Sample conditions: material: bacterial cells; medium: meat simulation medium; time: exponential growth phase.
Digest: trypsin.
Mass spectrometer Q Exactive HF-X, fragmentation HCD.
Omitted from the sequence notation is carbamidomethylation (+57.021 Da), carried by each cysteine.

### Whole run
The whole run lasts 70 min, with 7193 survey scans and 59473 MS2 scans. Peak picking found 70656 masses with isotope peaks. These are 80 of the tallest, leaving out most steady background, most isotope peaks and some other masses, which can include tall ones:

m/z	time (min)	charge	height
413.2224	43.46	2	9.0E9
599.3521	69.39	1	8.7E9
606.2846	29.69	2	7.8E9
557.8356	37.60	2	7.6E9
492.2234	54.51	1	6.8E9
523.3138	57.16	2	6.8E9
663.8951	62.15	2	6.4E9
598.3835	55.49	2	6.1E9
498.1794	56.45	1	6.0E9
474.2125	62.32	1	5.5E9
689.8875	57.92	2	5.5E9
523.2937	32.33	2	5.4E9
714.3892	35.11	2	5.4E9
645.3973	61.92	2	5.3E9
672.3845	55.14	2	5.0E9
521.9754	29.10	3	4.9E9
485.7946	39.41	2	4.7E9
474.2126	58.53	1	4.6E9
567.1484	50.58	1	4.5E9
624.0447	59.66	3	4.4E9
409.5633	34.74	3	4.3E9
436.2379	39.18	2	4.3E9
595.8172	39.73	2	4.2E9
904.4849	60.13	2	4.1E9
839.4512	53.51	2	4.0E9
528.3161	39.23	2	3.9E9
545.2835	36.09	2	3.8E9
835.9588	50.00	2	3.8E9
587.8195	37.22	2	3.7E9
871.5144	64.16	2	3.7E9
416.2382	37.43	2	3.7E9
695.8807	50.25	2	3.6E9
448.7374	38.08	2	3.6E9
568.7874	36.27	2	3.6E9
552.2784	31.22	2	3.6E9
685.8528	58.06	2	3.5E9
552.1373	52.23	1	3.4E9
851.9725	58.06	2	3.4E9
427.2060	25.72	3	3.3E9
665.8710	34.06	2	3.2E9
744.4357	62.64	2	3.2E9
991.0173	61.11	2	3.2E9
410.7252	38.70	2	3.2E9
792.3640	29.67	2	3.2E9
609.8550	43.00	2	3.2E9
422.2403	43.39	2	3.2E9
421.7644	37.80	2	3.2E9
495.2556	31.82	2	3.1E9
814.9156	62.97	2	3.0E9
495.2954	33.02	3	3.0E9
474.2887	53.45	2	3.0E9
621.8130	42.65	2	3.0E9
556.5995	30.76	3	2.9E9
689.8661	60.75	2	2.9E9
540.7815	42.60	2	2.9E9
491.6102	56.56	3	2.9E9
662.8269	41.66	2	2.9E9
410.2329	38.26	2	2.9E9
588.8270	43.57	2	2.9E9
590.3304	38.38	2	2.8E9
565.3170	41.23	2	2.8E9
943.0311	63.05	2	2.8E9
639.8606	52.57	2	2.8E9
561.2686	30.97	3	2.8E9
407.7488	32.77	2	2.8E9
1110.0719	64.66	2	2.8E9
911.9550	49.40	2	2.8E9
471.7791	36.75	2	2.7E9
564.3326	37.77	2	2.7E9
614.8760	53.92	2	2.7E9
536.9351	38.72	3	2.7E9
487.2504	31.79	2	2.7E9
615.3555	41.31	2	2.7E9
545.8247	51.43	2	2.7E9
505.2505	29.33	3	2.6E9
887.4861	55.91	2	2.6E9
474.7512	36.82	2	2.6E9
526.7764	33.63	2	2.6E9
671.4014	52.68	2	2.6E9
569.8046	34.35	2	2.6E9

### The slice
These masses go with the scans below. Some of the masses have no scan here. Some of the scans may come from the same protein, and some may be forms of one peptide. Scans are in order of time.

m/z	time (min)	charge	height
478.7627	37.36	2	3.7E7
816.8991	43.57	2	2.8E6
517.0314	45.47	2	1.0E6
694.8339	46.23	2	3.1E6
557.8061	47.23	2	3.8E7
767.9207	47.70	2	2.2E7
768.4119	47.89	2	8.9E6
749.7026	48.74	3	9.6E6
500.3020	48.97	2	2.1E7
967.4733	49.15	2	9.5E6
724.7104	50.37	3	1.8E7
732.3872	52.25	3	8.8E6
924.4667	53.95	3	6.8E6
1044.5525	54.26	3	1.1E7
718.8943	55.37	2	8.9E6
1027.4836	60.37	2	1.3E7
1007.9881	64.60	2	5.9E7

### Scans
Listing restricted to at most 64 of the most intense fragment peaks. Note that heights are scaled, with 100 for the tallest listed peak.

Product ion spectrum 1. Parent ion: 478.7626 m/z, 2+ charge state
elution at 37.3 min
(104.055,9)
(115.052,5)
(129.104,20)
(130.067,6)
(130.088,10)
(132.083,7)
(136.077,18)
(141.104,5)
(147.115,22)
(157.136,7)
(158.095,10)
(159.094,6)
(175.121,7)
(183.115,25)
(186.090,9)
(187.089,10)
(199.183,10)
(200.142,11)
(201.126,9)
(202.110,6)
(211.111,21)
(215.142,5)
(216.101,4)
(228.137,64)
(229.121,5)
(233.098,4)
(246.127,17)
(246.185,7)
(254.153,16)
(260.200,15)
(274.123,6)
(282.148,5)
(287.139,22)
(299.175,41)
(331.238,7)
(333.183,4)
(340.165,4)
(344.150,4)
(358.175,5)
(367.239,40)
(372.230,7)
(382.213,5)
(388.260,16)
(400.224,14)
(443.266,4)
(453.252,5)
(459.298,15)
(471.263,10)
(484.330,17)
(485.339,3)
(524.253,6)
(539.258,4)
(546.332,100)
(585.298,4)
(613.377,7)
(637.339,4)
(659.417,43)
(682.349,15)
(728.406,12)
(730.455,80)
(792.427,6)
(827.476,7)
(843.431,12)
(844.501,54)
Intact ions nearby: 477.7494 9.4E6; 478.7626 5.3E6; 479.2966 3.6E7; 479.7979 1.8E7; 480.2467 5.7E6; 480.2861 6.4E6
Proposed peptides:
* LDDEPVLR | 0.90
Protein: 3-keto-disaccharide hydrolase domain-containing protein (MX635_00625, A0AAW8R6H9)
Fragment ions: 158.095 y1-NH3 | 175.121 y1 | 201.126 a2 | 211.111 b2-H2O | 229.121 b2 | 344.150 b3 | 484.330 y4 | 613.377 y5 | 728.406 y6 | 843.431 y7
Another precursor seems to contribute: INAISAGAIK, charge 2, m/z 479.30; its peaks: 147.115 y1 | 228.137 b2 | 260.200 y2 | 299.175 b3 | 331.238 y3 | 388.260 y4 | 459.298 y5 | 546.332 y6 | 659.417 y7 | 730.455 y8 | 844.501 y9

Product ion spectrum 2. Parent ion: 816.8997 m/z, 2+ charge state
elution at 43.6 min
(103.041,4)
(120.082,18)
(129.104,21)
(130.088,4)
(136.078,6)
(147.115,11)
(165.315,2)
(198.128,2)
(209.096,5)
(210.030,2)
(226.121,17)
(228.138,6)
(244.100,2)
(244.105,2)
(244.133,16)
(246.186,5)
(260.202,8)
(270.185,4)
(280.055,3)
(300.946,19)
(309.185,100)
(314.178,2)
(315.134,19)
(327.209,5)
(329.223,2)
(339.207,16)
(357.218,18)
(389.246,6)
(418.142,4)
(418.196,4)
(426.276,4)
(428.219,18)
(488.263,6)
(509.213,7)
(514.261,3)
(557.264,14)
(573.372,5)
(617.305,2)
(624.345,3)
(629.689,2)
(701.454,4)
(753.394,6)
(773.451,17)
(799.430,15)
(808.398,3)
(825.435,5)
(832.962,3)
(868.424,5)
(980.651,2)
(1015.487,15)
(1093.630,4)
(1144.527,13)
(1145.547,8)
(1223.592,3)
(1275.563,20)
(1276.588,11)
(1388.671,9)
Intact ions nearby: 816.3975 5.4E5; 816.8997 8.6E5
Proposed peptides:
* DKLMEFDENTYVK with an M+1 precursor | 0.99
Protein: 3-keto-disaccharide hydrolase domain-containing protein (MX635_00625, A0AAW8R6H9)
Fragment ions: 120.082 imm F | 129.104 y1-H2O | 130.088 y1-NH3 | 136.078 imm Y | 147.115 y1 | 226.121 b2-H2O | 244.133 b2 | 246.186 y2 | 329.223 a3 | 339.207 b3-H2O | 357.218 b3 | 488.263 b4 | 617.305 b5 | 624.345 y5 | 753.394 y6 | 868.424 y7 | 1015.487 y8 | 1144.527 y9 | 1275.563 y10 | 1388.671 y11

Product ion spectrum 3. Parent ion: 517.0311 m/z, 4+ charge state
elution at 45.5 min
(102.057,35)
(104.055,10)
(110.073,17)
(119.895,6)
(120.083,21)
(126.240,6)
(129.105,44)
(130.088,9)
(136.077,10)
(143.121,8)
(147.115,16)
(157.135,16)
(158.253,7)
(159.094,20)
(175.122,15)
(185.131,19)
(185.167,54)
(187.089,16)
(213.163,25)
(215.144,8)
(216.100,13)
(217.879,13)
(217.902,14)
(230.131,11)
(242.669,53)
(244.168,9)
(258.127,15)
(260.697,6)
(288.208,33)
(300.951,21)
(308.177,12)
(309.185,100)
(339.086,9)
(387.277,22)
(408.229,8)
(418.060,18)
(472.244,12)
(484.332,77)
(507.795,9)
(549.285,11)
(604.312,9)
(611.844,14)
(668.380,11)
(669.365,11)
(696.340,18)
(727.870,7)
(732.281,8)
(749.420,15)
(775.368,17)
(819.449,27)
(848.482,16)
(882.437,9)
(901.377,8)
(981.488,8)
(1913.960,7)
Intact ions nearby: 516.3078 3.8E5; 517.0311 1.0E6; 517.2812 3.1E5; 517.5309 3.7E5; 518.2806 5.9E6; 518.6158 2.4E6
Proposed peptides:
* AVHTSAEWVKLDDEPVLR | 0.90
Protein: 3-keto-disaccharide hydrolase domain-containing protein (MX635_00625, A0AAW8R6H9)
Fragment ions: 102.057 imm E | 110.073 imm H | 143.121 a2 | 159.094 imm W | 175.122 y1 | 242.669 y4++ | 288.208 y2 | 308.177 b3 | 387.277 y3 | 408.229 b11+++ | 472.244 internal KLDD | 484.332 y4 | 549.285 b6-H2O | 611.844 b11++ | 696.340 b7 | 981.488 b9

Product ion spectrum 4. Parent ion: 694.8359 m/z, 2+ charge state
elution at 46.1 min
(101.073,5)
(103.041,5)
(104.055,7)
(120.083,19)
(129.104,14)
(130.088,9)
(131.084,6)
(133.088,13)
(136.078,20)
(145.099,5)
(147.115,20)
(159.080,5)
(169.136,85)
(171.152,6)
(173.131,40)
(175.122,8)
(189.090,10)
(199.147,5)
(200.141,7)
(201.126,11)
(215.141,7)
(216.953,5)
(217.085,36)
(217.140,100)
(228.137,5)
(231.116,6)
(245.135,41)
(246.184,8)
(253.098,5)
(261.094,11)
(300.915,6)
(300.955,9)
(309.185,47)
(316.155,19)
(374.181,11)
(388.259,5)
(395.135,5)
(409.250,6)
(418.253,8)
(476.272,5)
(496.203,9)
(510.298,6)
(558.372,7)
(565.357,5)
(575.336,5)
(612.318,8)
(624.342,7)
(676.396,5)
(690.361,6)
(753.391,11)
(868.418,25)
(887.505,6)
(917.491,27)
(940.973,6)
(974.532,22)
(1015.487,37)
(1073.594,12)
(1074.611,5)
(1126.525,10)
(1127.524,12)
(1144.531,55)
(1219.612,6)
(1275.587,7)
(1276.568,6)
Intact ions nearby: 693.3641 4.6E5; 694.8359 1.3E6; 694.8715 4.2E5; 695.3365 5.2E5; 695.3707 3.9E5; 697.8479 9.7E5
Proposed peptides:
* LMEFDENTYVK | 0.99
Protein: 3-keto-disaccharide hydrolase domain-containing protein (MX635_00625, A0AAW8R6H9)
Fragment ions: 104.055 imm M | 120.083 imm F | 129.104 y1-H2O | 130.088 y1-NH3 | 136.078 imm Y | 147.115 y1 | 217.140 a2 | 245.135 b2 | 246.184 y2 | 261.094 internal ME | 374.181 b3 | 409.250 y3 | 510.298 y4 | 624.342 y5 | 753.391 y6 | 868.418 y7 | 1015.487 y8 | 1126.525 y9-H2O | 1127.524 y9-H2O M+1 | 1144.531 y9

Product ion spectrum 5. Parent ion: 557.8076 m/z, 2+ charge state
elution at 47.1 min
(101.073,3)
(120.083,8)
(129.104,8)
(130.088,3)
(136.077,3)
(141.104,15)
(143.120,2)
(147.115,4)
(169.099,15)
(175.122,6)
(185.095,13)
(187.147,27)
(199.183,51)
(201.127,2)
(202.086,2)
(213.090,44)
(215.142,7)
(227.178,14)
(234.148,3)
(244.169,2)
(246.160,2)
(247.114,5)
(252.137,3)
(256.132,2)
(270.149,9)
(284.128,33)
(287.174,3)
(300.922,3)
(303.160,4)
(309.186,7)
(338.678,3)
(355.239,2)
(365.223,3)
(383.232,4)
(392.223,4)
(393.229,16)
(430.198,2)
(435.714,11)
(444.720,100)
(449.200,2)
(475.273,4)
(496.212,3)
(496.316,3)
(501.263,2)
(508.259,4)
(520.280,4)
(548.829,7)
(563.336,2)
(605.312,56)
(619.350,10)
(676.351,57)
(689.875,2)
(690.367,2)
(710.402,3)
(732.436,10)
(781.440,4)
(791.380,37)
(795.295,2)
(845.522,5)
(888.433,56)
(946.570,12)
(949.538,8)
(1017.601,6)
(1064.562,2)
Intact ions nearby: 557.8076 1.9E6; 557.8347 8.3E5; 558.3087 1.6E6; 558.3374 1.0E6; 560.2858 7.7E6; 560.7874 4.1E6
Proposed peptides:
* LLPDAPDFAR | 0.99
Protein: 3-keto-disaccharide hydrolase domain-containing protein (MX635_00625, A0AAW8R6H9)
Fragment ions: 120.083 imm F | 141.104 internal AP-CO | 169.099 internal AP | 175.122 y1 | 185.095 internal PD-CO | 199.183 a2 | 213.090 internal PD | 227.178 b2 | 246.160 y2 | 284.128 internal PDA | 303.160 y5++ | 338.678 y6++ | 393.229 y3 | 435.714 y8-H2O++ | 444.720 y8++ | 496.212 internal PDAPD | 501.263 y9++ | 508.259 y4 | 605.312 y5 | 676.351 y6 | 791.380 y7 | 888.433 y8

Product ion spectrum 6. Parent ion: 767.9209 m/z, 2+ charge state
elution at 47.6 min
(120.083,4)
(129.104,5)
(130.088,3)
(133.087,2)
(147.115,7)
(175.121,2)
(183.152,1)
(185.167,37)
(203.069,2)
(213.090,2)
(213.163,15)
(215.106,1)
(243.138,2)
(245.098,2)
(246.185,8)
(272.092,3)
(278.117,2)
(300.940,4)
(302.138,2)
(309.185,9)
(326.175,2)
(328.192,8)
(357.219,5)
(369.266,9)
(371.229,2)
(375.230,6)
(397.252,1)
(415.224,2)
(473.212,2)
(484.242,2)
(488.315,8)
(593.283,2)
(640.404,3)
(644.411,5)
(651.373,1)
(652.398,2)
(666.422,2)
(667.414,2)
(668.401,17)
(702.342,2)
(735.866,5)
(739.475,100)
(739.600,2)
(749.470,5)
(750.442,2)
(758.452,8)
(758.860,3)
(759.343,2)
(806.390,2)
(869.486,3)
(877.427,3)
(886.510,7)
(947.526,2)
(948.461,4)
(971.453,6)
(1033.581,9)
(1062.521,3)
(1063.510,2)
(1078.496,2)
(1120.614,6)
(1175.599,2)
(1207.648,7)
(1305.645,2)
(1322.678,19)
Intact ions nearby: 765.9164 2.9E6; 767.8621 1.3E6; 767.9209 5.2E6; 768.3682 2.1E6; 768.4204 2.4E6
Proposed peptides:
* LVDSSFQNGVIEVK | 0.99
Protein: 3-keto-disaccharide hydrolase domain-containing protein (MX635_00625, A0AAW8R6H9)
Fragment ions: 120.083 imm F | 129.104 y1-H2O | 130.088 y1-NH3 | 147.115 y1 | 185.167 a2 | 203.069 internal DS | 213.163 b2 | 215.106 internal VD | 243.138 internal IE | 246.185 y2 | 302.138 internal VDS | 328.192 b3 | 357.219 y3-H2O | 375.230 y3 | 415.224 b4 | 484.242 b5-H2O | 488.315 y4 | 644.411 y6 | 758.452 y7 | 869.486 y8-NH3 | 886.510 y8 | 948.461 b9 | 1033.581 y9 | 1120.614 y10 | 1207.648 y11 | 1305.645 y12-NH3 | 1322.678 y12

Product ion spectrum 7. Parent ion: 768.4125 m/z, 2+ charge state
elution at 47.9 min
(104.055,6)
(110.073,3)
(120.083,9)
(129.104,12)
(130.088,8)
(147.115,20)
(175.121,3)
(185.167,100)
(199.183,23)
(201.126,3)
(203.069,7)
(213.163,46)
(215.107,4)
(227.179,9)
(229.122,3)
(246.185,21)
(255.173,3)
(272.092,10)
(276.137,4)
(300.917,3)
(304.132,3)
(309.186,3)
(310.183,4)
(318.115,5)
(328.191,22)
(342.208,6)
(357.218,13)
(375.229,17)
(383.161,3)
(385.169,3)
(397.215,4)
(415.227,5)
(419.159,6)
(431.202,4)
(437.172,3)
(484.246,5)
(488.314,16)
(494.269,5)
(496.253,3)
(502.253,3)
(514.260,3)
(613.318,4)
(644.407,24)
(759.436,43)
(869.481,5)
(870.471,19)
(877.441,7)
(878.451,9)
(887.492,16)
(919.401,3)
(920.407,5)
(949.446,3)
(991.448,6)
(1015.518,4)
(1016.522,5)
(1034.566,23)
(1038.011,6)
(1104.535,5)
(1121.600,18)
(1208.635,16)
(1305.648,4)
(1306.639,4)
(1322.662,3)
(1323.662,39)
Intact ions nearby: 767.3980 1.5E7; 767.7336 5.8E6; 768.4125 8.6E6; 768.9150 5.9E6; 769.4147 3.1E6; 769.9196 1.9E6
Compared with scan 6, the neutral mass is about 0.98 Da heavier. The peaks in common include scan 6's b2, b3, b4, y1, y2, y3, y4 and y6. Moved by the same mass: scan 6's b9 to 949.446, y7 to 759.436, y8 to 887.492, y9 to 1034.566, y10 to 1121.600.
Proposed peptides:
* LVDSSFQN(deam)GVIEVK | 0.99
Protein: 3-keto-disaccharide hydrolase domain-containing protein (MX635_00625, A0AAW8R6H9)
Fragment ions: 120.083 imm F | 129.104 y1-H2O | 130.088 y1-NH3 | 147.115 y1 | 185.167 a2 | 201.126 internal EV-CO | 203.069 internal DS | 213.163 b2 | 215.107 internal VD | 229.122 internal EV | 246.185 y2 | 276.137 internal FQ | 310.183 b3-H2O | 328.191 b3 | 342.208 internal VIE | 357.218 y3-H2O | 375.229 y3 | 397.215 b4-H2O | 415.227 b4 | 437.172 internal DSSF | 484.246 b5-H2O | 488.314 y4 | 502.253 b5 | 644.407 y6 | 759.436 y7 | 869.481 y8-H2O | 870.471 y8-NH3 | 887.492 y8 | 949.446 b9 | 1034.566 y9 | 1121.600 y10 | 1208.635 y11 | 1305.648 y12-H2O | 1306.639 y12-NH3 | 1323.662 y12

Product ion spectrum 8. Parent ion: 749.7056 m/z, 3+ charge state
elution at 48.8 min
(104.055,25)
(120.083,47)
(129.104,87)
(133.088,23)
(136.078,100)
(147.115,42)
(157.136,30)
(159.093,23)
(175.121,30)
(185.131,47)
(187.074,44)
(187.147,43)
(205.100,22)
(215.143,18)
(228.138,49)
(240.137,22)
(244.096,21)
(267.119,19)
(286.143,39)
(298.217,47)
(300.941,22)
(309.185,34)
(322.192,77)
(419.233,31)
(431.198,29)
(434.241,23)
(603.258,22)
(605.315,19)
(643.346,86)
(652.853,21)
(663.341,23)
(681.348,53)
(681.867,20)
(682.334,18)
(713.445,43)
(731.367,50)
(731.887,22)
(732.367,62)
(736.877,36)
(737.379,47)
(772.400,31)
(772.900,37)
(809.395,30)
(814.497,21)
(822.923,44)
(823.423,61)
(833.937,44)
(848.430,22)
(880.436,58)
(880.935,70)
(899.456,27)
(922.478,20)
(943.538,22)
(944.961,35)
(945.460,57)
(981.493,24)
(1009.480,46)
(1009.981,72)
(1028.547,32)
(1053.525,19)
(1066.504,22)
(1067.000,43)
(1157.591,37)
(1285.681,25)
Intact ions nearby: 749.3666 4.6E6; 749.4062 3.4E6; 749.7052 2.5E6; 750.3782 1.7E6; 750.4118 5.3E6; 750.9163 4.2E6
Proposed peptides:
* INEEDTAFESFYVRPTNGR with an M+2 precursor | 0.99
Protein: 3-keto-disaccharide hydrolase domain-containing protein (MX635_00625, A0AAW8R6H9)
Fragment ions: 120.083 imm F | 136.078 imm Y | 175.121 y1 | 228.138 b2 | 663.341 y11++ | 736.877 y12++ | 737.379 y12++ M+1 | 772.400 y13++ | 772.900 y13++ M+1 | 822.923 y14++ | 823.423 y14++ M+1 | 880.436 y15++ | 880.935 y15++ M+1 | 944.961 y16++ | 945.460 y16++ M+1 | 1009.480 y17++ | 1009.981 y17++ M+1 | 1066.504 y18++ | 1067.000 y18++ M+1

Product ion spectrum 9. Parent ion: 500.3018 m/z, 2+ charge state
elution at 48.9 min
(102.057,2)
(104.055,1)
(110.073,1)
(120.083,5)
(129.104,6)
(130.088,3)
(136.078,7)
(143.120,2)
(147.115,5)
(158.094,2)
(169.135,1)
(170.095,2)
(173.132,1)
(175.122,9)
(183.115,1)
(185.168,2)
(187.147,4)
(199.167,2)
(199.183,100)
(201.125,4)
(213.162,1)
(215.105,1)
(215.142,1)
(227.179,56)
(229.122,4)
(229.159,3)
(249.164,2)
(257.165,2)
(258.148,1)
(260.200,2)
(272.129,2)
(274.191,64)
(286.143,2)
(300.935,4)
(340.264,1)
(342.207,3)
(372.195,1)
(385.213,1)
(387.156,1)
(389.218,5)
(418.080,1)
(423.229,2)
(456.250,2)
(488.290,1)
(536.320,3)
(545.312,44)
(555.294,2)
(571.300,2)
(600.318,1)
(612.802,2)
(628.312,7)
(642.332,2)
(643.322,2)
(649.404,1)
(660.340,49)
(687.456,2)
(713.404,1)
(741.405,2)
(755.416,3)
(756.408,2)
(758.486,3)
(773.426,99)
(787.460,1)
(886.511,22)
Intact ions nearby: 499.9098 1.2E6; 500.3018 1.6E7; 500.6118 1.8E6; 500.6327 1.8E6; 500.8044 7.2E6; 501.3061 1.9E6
Proposed peptides:
* ILLDGVDVR | 0.99
Protein: ABC transporter ATP-binding protein (CKN69_11300, A0A2R8A107)
Fragment ions: 158.094 y1-NH3 | 175.122 y1 | 199.183 a2 | 201.125 internal LD-CO | 215.105 internal VD | 227.179 b2 | 229.122 internal LD | 257.165 y2-NH3 | 272.129 internal DGV | 274.191 y2 | 286.143 internal LDG | 340.264 b3 | 342.207 internal LLD | 372.195 y3-NH3 | 385.213 internal LDGV | 387.156 internal DGVD | 389.218 y3 | 488.290 y4 | 545.312 y5 | 642.332 y6-H2O | 660.340 y6 | 755.416 y7-H2O | 773.426 y7 | 886.511 y8

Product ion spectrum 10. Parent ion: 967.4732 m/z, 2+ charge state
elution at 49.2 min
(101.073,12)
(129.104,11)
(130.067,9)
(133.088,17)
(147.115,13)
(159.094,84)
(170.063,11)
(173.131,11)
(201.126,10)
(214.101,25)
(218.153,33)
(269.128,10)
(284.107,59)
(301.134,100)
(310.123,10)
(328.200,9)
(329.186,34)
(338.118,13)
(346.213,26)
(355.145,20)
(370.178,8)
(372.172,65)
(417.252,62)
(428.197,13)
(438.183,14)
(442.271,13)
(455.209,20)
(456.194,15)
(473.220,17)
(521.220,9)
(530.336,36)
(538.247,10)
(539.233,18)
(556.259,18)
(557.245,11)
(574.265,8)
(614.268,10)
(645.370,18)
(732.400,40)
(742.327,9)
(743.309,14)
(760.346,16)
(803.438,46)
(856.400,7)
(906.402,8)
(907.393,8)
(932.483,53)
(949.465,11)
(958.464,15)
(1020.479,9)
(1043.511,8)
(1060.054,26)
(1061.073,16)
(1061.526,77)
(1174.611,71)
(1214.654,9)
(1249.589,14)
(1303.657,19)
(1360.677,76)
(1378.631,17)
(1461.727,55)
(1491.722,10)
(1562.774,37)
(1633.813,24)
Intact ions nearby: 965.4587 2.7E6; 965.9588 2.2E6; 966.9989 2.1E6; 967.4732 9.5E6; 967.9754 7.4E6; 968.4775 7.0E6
Proposed peptides:
* WNATTGELEEASDIAQAK | 0.99
Protein: ABC transporter ATP-binding protein (CKN69_11300, A0A2R8A107)
Fragment ions: 101.073 imm Q | 129.104 y1-H2O | 147.115 y1 | 159.094 imm W | 201.126 y2-NH3 | 218.153 y2 | 284.107 b2-NH3 | 301.134 b2 | 328.200 y3-H2O | 329.186 y3-NH3 | 346.213 y3 | 355.145 b3-NH3 | 372.172 b3 | 417.252 y4 | 455.209 b4-H2O | 456.194 b4-NH3 | 473.220 b4 | 530.336 y5 | 556.259 b5-H2O | 557.245 b5-NH3 | 574.265 b5 | 614.268 b6-NH3 | 645.370 y6 | 732.400 y7 | 742.327 b7-H2O | 743.309 b7-NH3 | 803.438 y8 | 856.400 b8-NH3 | 932.483 y9 | 958.464 precursor-H2O++ | 1043.511 y10-H2O | 1061.526 y10 | 1174.611 y11 | 1303.657 y12 | 1360.677 y13 | 1461.727 y14 | 1562.774 y15 | 1633.813 y16

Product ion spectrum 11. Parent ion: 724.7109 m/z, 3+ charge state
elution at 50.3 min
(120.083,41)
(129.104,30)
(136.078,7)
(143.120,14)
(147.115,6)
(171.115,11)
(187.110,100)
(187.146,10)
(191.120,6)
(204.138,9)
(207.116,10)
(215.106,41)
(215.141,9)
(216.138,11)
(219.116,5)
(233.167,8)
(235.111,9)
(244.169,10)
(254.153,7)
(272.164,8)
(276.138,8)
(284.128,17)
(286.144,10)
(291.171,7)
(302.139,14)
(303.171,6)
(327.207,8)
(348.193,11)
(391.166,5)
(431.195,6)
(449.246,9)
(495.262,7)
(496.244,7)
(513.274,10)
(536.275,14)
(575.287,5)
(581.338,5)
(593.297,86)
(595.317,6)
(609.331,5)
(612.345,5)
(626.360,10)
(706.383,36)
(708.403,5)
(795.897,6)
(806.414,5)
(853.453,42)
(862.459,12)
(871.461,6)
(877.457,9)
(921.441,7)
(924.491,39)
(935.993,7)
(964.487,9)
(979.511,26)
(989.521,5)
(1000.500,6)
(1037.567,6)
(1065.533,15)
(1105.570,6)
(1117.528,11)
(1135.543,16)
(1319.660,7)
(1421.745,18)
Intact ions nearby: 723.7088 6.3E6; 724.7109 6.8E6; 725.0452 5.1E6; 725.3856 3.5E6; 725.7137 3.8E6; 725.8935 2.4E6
Proposed peptides:
* DVSFSSKPGETIAFIGSTGSGK | 0.99
Protein: ABC transporter ATP-binding protein (CKN69_11300, A0A2R8A107)
Fragment ions: 120.083 imm F | 129.104 y1-H2O | 147.115 y1 | 187.110 a2 | 187.146 internal TI-CO | 191.120 internal AF-CO | 204.138 y2 | 207.116 internal SF-CO | 215.106 b2 | 215.141 internal TI | 216.138 internal SK | 219.116 internal AF | 235.111 internal SF | 284.128 b3-H2O | 291.171 y3 | 302.139 b3 | 303.171 internal SSK | 348.193 y4 | 431.195 b4-H2O | 449.246 y5 | 536.275 y6 | 575.287 y7-H2O | 593.297 y7 | 706.383 y8 | 853.453 y9 | 862.459 y18++ | 924.491 y10 | 935.993 y19++ | 979.511 y20++ | 1117.528 b11-H2O | 1135.543 b11 | 1319.660 b13 | 1421.745 y15
Another precursor seems to contribute: GITITSAATTAEWK, charge 2, m/z 725.40; its peaks: 171.115 b2 | 272.164 b3 | 806.414 y7 | 877.457 y8 | 964.487 y9 | 1065.533 y10

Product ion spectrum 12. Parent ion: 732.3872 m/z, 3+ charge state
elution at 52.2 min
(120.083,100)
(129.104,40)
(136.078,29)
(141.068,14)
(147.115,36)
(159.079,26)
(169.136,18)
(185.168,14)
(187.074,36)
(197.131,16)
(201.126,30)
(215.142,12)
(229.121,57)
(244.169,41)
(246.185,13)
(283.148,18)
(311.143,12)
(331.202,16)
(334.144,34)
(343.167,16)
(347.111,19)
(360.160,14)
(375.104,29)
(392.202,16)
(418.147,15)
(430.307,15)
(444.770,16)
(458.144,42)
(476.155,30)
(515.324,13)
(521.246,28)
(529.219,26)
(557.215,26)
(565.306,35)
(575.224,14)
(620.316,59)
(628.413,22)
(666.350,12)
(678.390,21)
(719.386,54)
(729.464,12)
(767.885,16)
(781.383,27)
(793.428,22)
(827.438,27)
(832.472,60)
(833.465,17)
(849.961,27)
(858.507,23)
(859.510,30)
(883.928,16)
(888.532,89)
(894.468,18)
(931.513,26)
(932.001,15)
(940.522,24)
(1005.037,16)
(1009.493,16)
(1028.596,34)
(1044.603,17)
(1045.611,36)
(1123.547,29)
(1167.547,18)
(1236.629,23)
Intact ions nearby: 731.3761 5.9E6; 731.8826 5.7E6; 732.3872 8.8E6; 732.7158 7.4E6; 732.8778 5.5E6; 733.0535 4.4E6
Proposed peptides:
* GEFYLNGEKEPVLVVENMK | 0.99
Protein: 3-keto-disaccharide hydrolase domain-containing protein (MX635_00625, A0AAW8R6H9)
Fragment ions: 120.083 imm F | 129.104 y1-H2O | 136.078 imm Y | 147.115 y1 | 159.079 a2 | 187.074 b2 | 334.144 b3 | 343.167 internal VEN | 392.202 y3 | 521.246 y4 | 620.316 y5 | 719.386 y6 | 793.428 y14++ | 832.472 y7 | 1005.037 y17++ | 1028.596 y9 | 1167.547 b10

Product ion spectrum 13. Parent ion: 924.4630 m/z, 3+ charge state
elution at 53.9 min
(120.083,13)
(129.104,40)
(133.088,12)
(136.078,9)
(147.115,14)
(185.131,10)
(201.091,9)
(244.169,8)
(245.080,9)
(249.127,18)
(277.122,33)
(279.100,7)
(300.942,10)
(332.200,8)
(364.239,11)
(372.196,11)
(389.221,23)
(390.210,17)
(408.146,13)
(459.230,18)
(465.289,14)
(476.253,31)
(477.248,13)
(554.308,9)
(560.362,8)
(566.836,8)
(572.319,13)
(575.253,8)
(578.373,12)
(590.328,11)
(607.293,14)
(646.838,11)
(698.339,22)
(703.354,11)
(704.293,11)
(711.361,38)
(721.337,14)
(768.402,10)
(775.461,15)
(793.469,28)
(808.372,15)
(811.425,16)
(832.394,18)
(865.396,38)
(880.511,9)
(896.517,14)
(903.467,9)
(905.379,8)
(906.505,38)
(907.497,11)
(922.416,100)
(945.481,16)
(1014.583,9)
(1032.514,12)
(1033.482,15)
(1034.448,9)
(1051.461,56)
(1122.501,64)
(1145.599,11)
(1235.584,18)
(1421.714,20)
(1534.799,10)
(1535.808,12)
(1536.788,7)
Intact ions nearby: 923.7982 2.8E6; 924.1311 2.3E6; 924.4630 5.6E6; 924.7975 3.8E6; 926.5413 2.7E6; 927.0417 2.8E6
Proposed peptides:
* EFISLKPAQYDELLAEGGSNMSGGQK with an M+2 precursor | 0.99
Protein: ABC transporter ATP-binding protein (CKN69_11300, A0A2R8A107)
Fragment ions: 120.083 imm F | 129.104 y1-H2O | 136.078 imm Y | 147.115 y1 | 185.131 internal LA | 201.091 internal AE | 245.080 internal DE | 249.127 a2 | 277.122 b2 | 279.100 internal YD | 332.200 y3 | 372.196 b3-H2O | 389.221 y4 | 390.210 b3 | 408.146 internal YDE | 459.230 b4-H2O | 476.253 y5 | 572.319 b5-H2O | 575.253 internal PAQYD | 590.328 b5 | 607.293 y6 | 646.838 b11++ | 711.361 b12++ | 721.337 y7 | 808.372 y8 | 865.396 y9 | 922.416 y10 | 1014.583 b9 | 1051.461 y11 | 1122.501 y12 | 1235.584 y13 | 1421.714 b12 | 1534.799 b13 | 1535.808 b13 M+1

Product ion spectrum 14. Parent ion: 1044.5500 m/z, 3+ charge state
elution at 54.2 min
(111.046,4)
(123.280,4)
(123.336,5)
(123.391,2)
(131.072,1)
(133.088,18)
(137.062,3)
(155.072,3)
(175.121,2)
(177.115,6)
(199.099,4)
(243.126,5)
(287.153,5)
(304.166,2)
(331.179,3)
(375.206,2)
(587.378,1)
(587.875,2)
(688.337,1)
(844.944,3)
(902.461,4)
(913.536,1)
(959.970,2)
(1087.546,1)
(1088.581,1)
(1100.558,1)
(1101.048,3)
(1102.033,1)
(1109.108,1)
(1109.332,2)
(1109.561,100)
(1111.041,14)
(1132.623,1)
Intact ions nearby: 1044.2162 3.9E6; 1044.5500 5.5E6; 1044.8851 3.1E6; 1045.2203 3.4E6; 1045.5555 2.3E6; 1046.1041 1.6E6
Proposed peptides: unidentified

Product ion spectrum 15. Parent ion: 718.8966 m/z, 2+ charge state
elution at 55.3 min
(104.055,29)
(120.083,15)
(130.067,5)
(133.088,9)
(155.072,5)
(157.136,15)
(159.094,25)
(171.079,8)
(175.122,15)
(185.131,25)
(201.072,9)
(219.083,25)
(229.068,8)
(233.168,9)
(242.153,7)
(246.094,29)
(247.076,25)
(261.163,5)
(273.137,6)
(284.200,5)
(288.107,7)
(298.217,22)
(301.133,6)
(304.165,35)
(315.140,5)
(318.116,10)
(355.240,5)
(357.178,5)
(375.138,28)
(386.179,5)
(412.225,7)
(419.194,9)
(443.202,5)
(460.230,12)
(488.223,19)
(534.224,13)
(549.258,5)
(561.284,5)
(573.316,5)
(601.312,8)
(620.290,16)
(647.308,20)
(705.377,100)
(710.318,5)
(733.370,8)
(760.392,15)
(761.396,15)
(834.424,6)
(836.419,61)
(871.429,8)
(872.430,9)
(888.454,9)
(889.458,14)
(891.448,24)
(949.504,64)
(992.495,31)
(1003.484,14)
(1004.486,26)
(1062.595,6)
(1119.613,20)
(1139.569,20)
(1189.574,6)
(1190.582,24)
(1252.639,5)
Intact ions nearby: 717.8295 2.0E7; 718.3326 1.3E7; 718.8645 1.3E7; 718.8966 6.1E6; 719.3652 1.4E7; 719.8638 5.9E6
Proposed peptides:
* ALLFTGTIAENMR | 0.90
Protein: ABC transporter ATP-binding protein (CKN69_11300, A0A2R8A107)
Fragment ions: 104.055 imm M | 120.083 imm F | 157.136 a2 | 175.122 y1 | 185.131 b2 | 298.217 b3 | 561.284 y10-H2O++ | 620.290 y5 | 733.370 y6 | 834.424 y7 | 891.448 y8 | 992.495 y9 | 1139.569 y10
Another precursor seems to contribute: DMAGLLMPQAAYR, charge 2, m/z 718.86; its peaks: 247.076 b2 | 318.116 b3 | 375.138 b4 | 488.223 b5 | 601.312 b6 | 705.377 y6 | 836.419 y7 | 949.504 y8 | 1062.595 y9 | 1119.613 y10

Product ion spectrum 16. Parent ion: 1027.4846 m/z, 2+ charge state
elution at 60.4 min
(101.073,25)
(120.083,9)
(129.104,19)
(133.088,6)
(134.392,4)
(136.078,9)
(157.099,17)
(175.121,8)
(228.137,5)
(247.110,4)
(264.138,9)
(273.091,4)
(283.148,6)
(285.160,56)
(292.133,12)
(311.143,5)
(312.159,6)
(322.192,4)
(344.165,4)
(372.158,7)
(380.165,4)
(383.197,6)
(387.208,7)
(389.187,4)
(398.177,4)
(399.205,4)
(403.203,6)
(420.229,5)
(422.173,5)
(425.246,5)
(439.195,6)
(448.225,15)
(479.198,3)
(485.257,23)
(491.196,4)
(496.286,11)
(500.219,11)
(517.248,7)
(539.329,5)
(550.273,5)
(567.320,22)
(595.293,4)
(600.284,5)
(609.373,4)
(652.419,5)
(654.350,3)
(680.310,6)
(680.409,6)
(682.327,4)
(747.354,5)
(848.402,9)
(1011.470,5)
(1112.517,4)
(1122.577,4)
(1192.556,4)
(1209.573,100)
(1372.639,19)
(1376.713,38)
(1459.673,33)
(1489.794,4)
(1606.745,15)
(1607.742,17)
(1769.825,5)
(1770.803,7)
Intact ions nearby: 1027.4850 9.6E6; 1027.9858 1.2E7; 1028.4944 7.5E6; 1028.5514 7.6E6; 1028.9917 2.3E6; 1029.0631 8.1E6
Proposed peptides:
* GVQYFSYPTYTFDYFR | 0.99
Protein: 3-keto-disaccharide hydrolase domain-containing protein (MX635_00625, A0AAW8R6H9)
Fragment ions: 101.073 imm Q | 120.083 imm F | 129.104 a2 | 136.078 imm Y | 157.099 b2 | 175.121 y1 | 228.137 internal VQ | 264.138 internal QY-CO | 283.148 internal YF-CO | 285.160 b3 | 292.133 internal QY | 311.143 internal YF | 322.192 y2 | 380.165 internal YFS-H2O | 398.177 internal YFS | 420.229 a4 | 448.225 b4 | 485.257 y3 | 595.293 b5 | 600.284 y4 | 682.327 b6 | 747.354 y5 | 848.402 y6 | 1011.470 y7 | 1112.517 y8 | 1192.556 y9-NH3 | 1209.573 y9 | 1372.639 y10 | 1459.673 y11 | 1606.745 y12 | 1607.742 y12 M+1

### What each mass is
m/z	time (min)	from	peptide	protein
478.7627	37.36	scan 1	LDDEPVLR	3-keto-disaccharide hydrolase domain-containing protein (A0AAW8R6H9)
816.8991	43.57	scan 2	DKLMEFDENTYVK with an M+1 precursor	3-keto-disaccharide hydrolase domain-containing protein (A0AAW8R6H9)
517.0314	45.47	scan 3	AVHTSAEWVKLDDEPVLR	3-keto-disaccharide hydrolase domain-containing protein (A0AAW8R6H9)
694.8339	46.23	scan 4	LMEFDENTYVK	3-keto-disaccharide hydrolase domain-containing protein (A0AAW8R6H9)
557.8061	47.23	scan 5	LLPDAPDFAR	3-keto-disaccharide hydrolase domain-containing protein (A0AAW8R6H9)
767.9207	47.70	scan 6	LVDSSFQNGVIEVK	3-keto-disaccharide hydrolase domain-containing protein (A0AAW8R6H9)
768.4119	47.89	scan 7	LVDSSFQN(deam)GVIEVK	3-keto-disaccharide hydrolase domain-containing protein (A0AAW8R6H9)
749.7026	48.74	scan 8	INEEDTAFESFYVRPTNGR with an M+2 precursor	3-keto-disaccharide hydrolase domain-containing protein (A0AAW8R6H9)
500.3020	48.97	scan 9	ILLDGVDVR	ABC transporter ATP-binding protein (A0A2R8A107)
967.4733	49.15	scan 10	WNATTGELEEASDIAQAK	ABC transporter ATP-binding protein (A0A2R8A107)
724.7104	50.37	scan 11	DVSFSSKPGETIAFIGSTGSGK	ABC transporter ATP-binding protein (A0A2R8A107)
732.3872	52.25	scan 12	GEFYLNGEKEPVLVVENMK	3-keto-disaccharide hydrolase domain-containing protein (A0AAW8R6H9)
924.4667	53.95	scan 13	EFISLKPAQYDELLAEGGSNMSGGQK with an M+2 precursor	ABC transporter ATP-binding protein (A0A2R8A107)
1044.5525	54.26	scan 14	unassigned	-
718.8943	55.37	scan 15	ALLFTGTIAENMR	ABC transporter ATP-binding protein (A0A2R8A107)
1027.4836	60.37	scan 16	GVQYFSYPTYTFDYFR	3-keto-disaccharide hydrolase domain-containing protein (A0AAW8R6H9)
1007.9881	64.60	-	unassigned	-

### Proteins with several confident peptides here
- Scans 1, 2, 3, 4, 5, 6, 7, 8, 12 and 16: 9 peptides of 3-keto-disaccharide hydrolase domain-containing protein (MX635_00625, A0AAW8R6H9). These scans cover residues 9-26, 31-57, 62-71, 80-98, 108-123 and 153-171 of its 201 residues.
- Scans 9, 10, 11, 13 and 15: 5 peptides of ABC transporter ATP-binding protein (CKN69_11300, A0A2R8A107). These scans cover residues 352-373, 391-399, 417-429 and 433-476 of its 576 residues.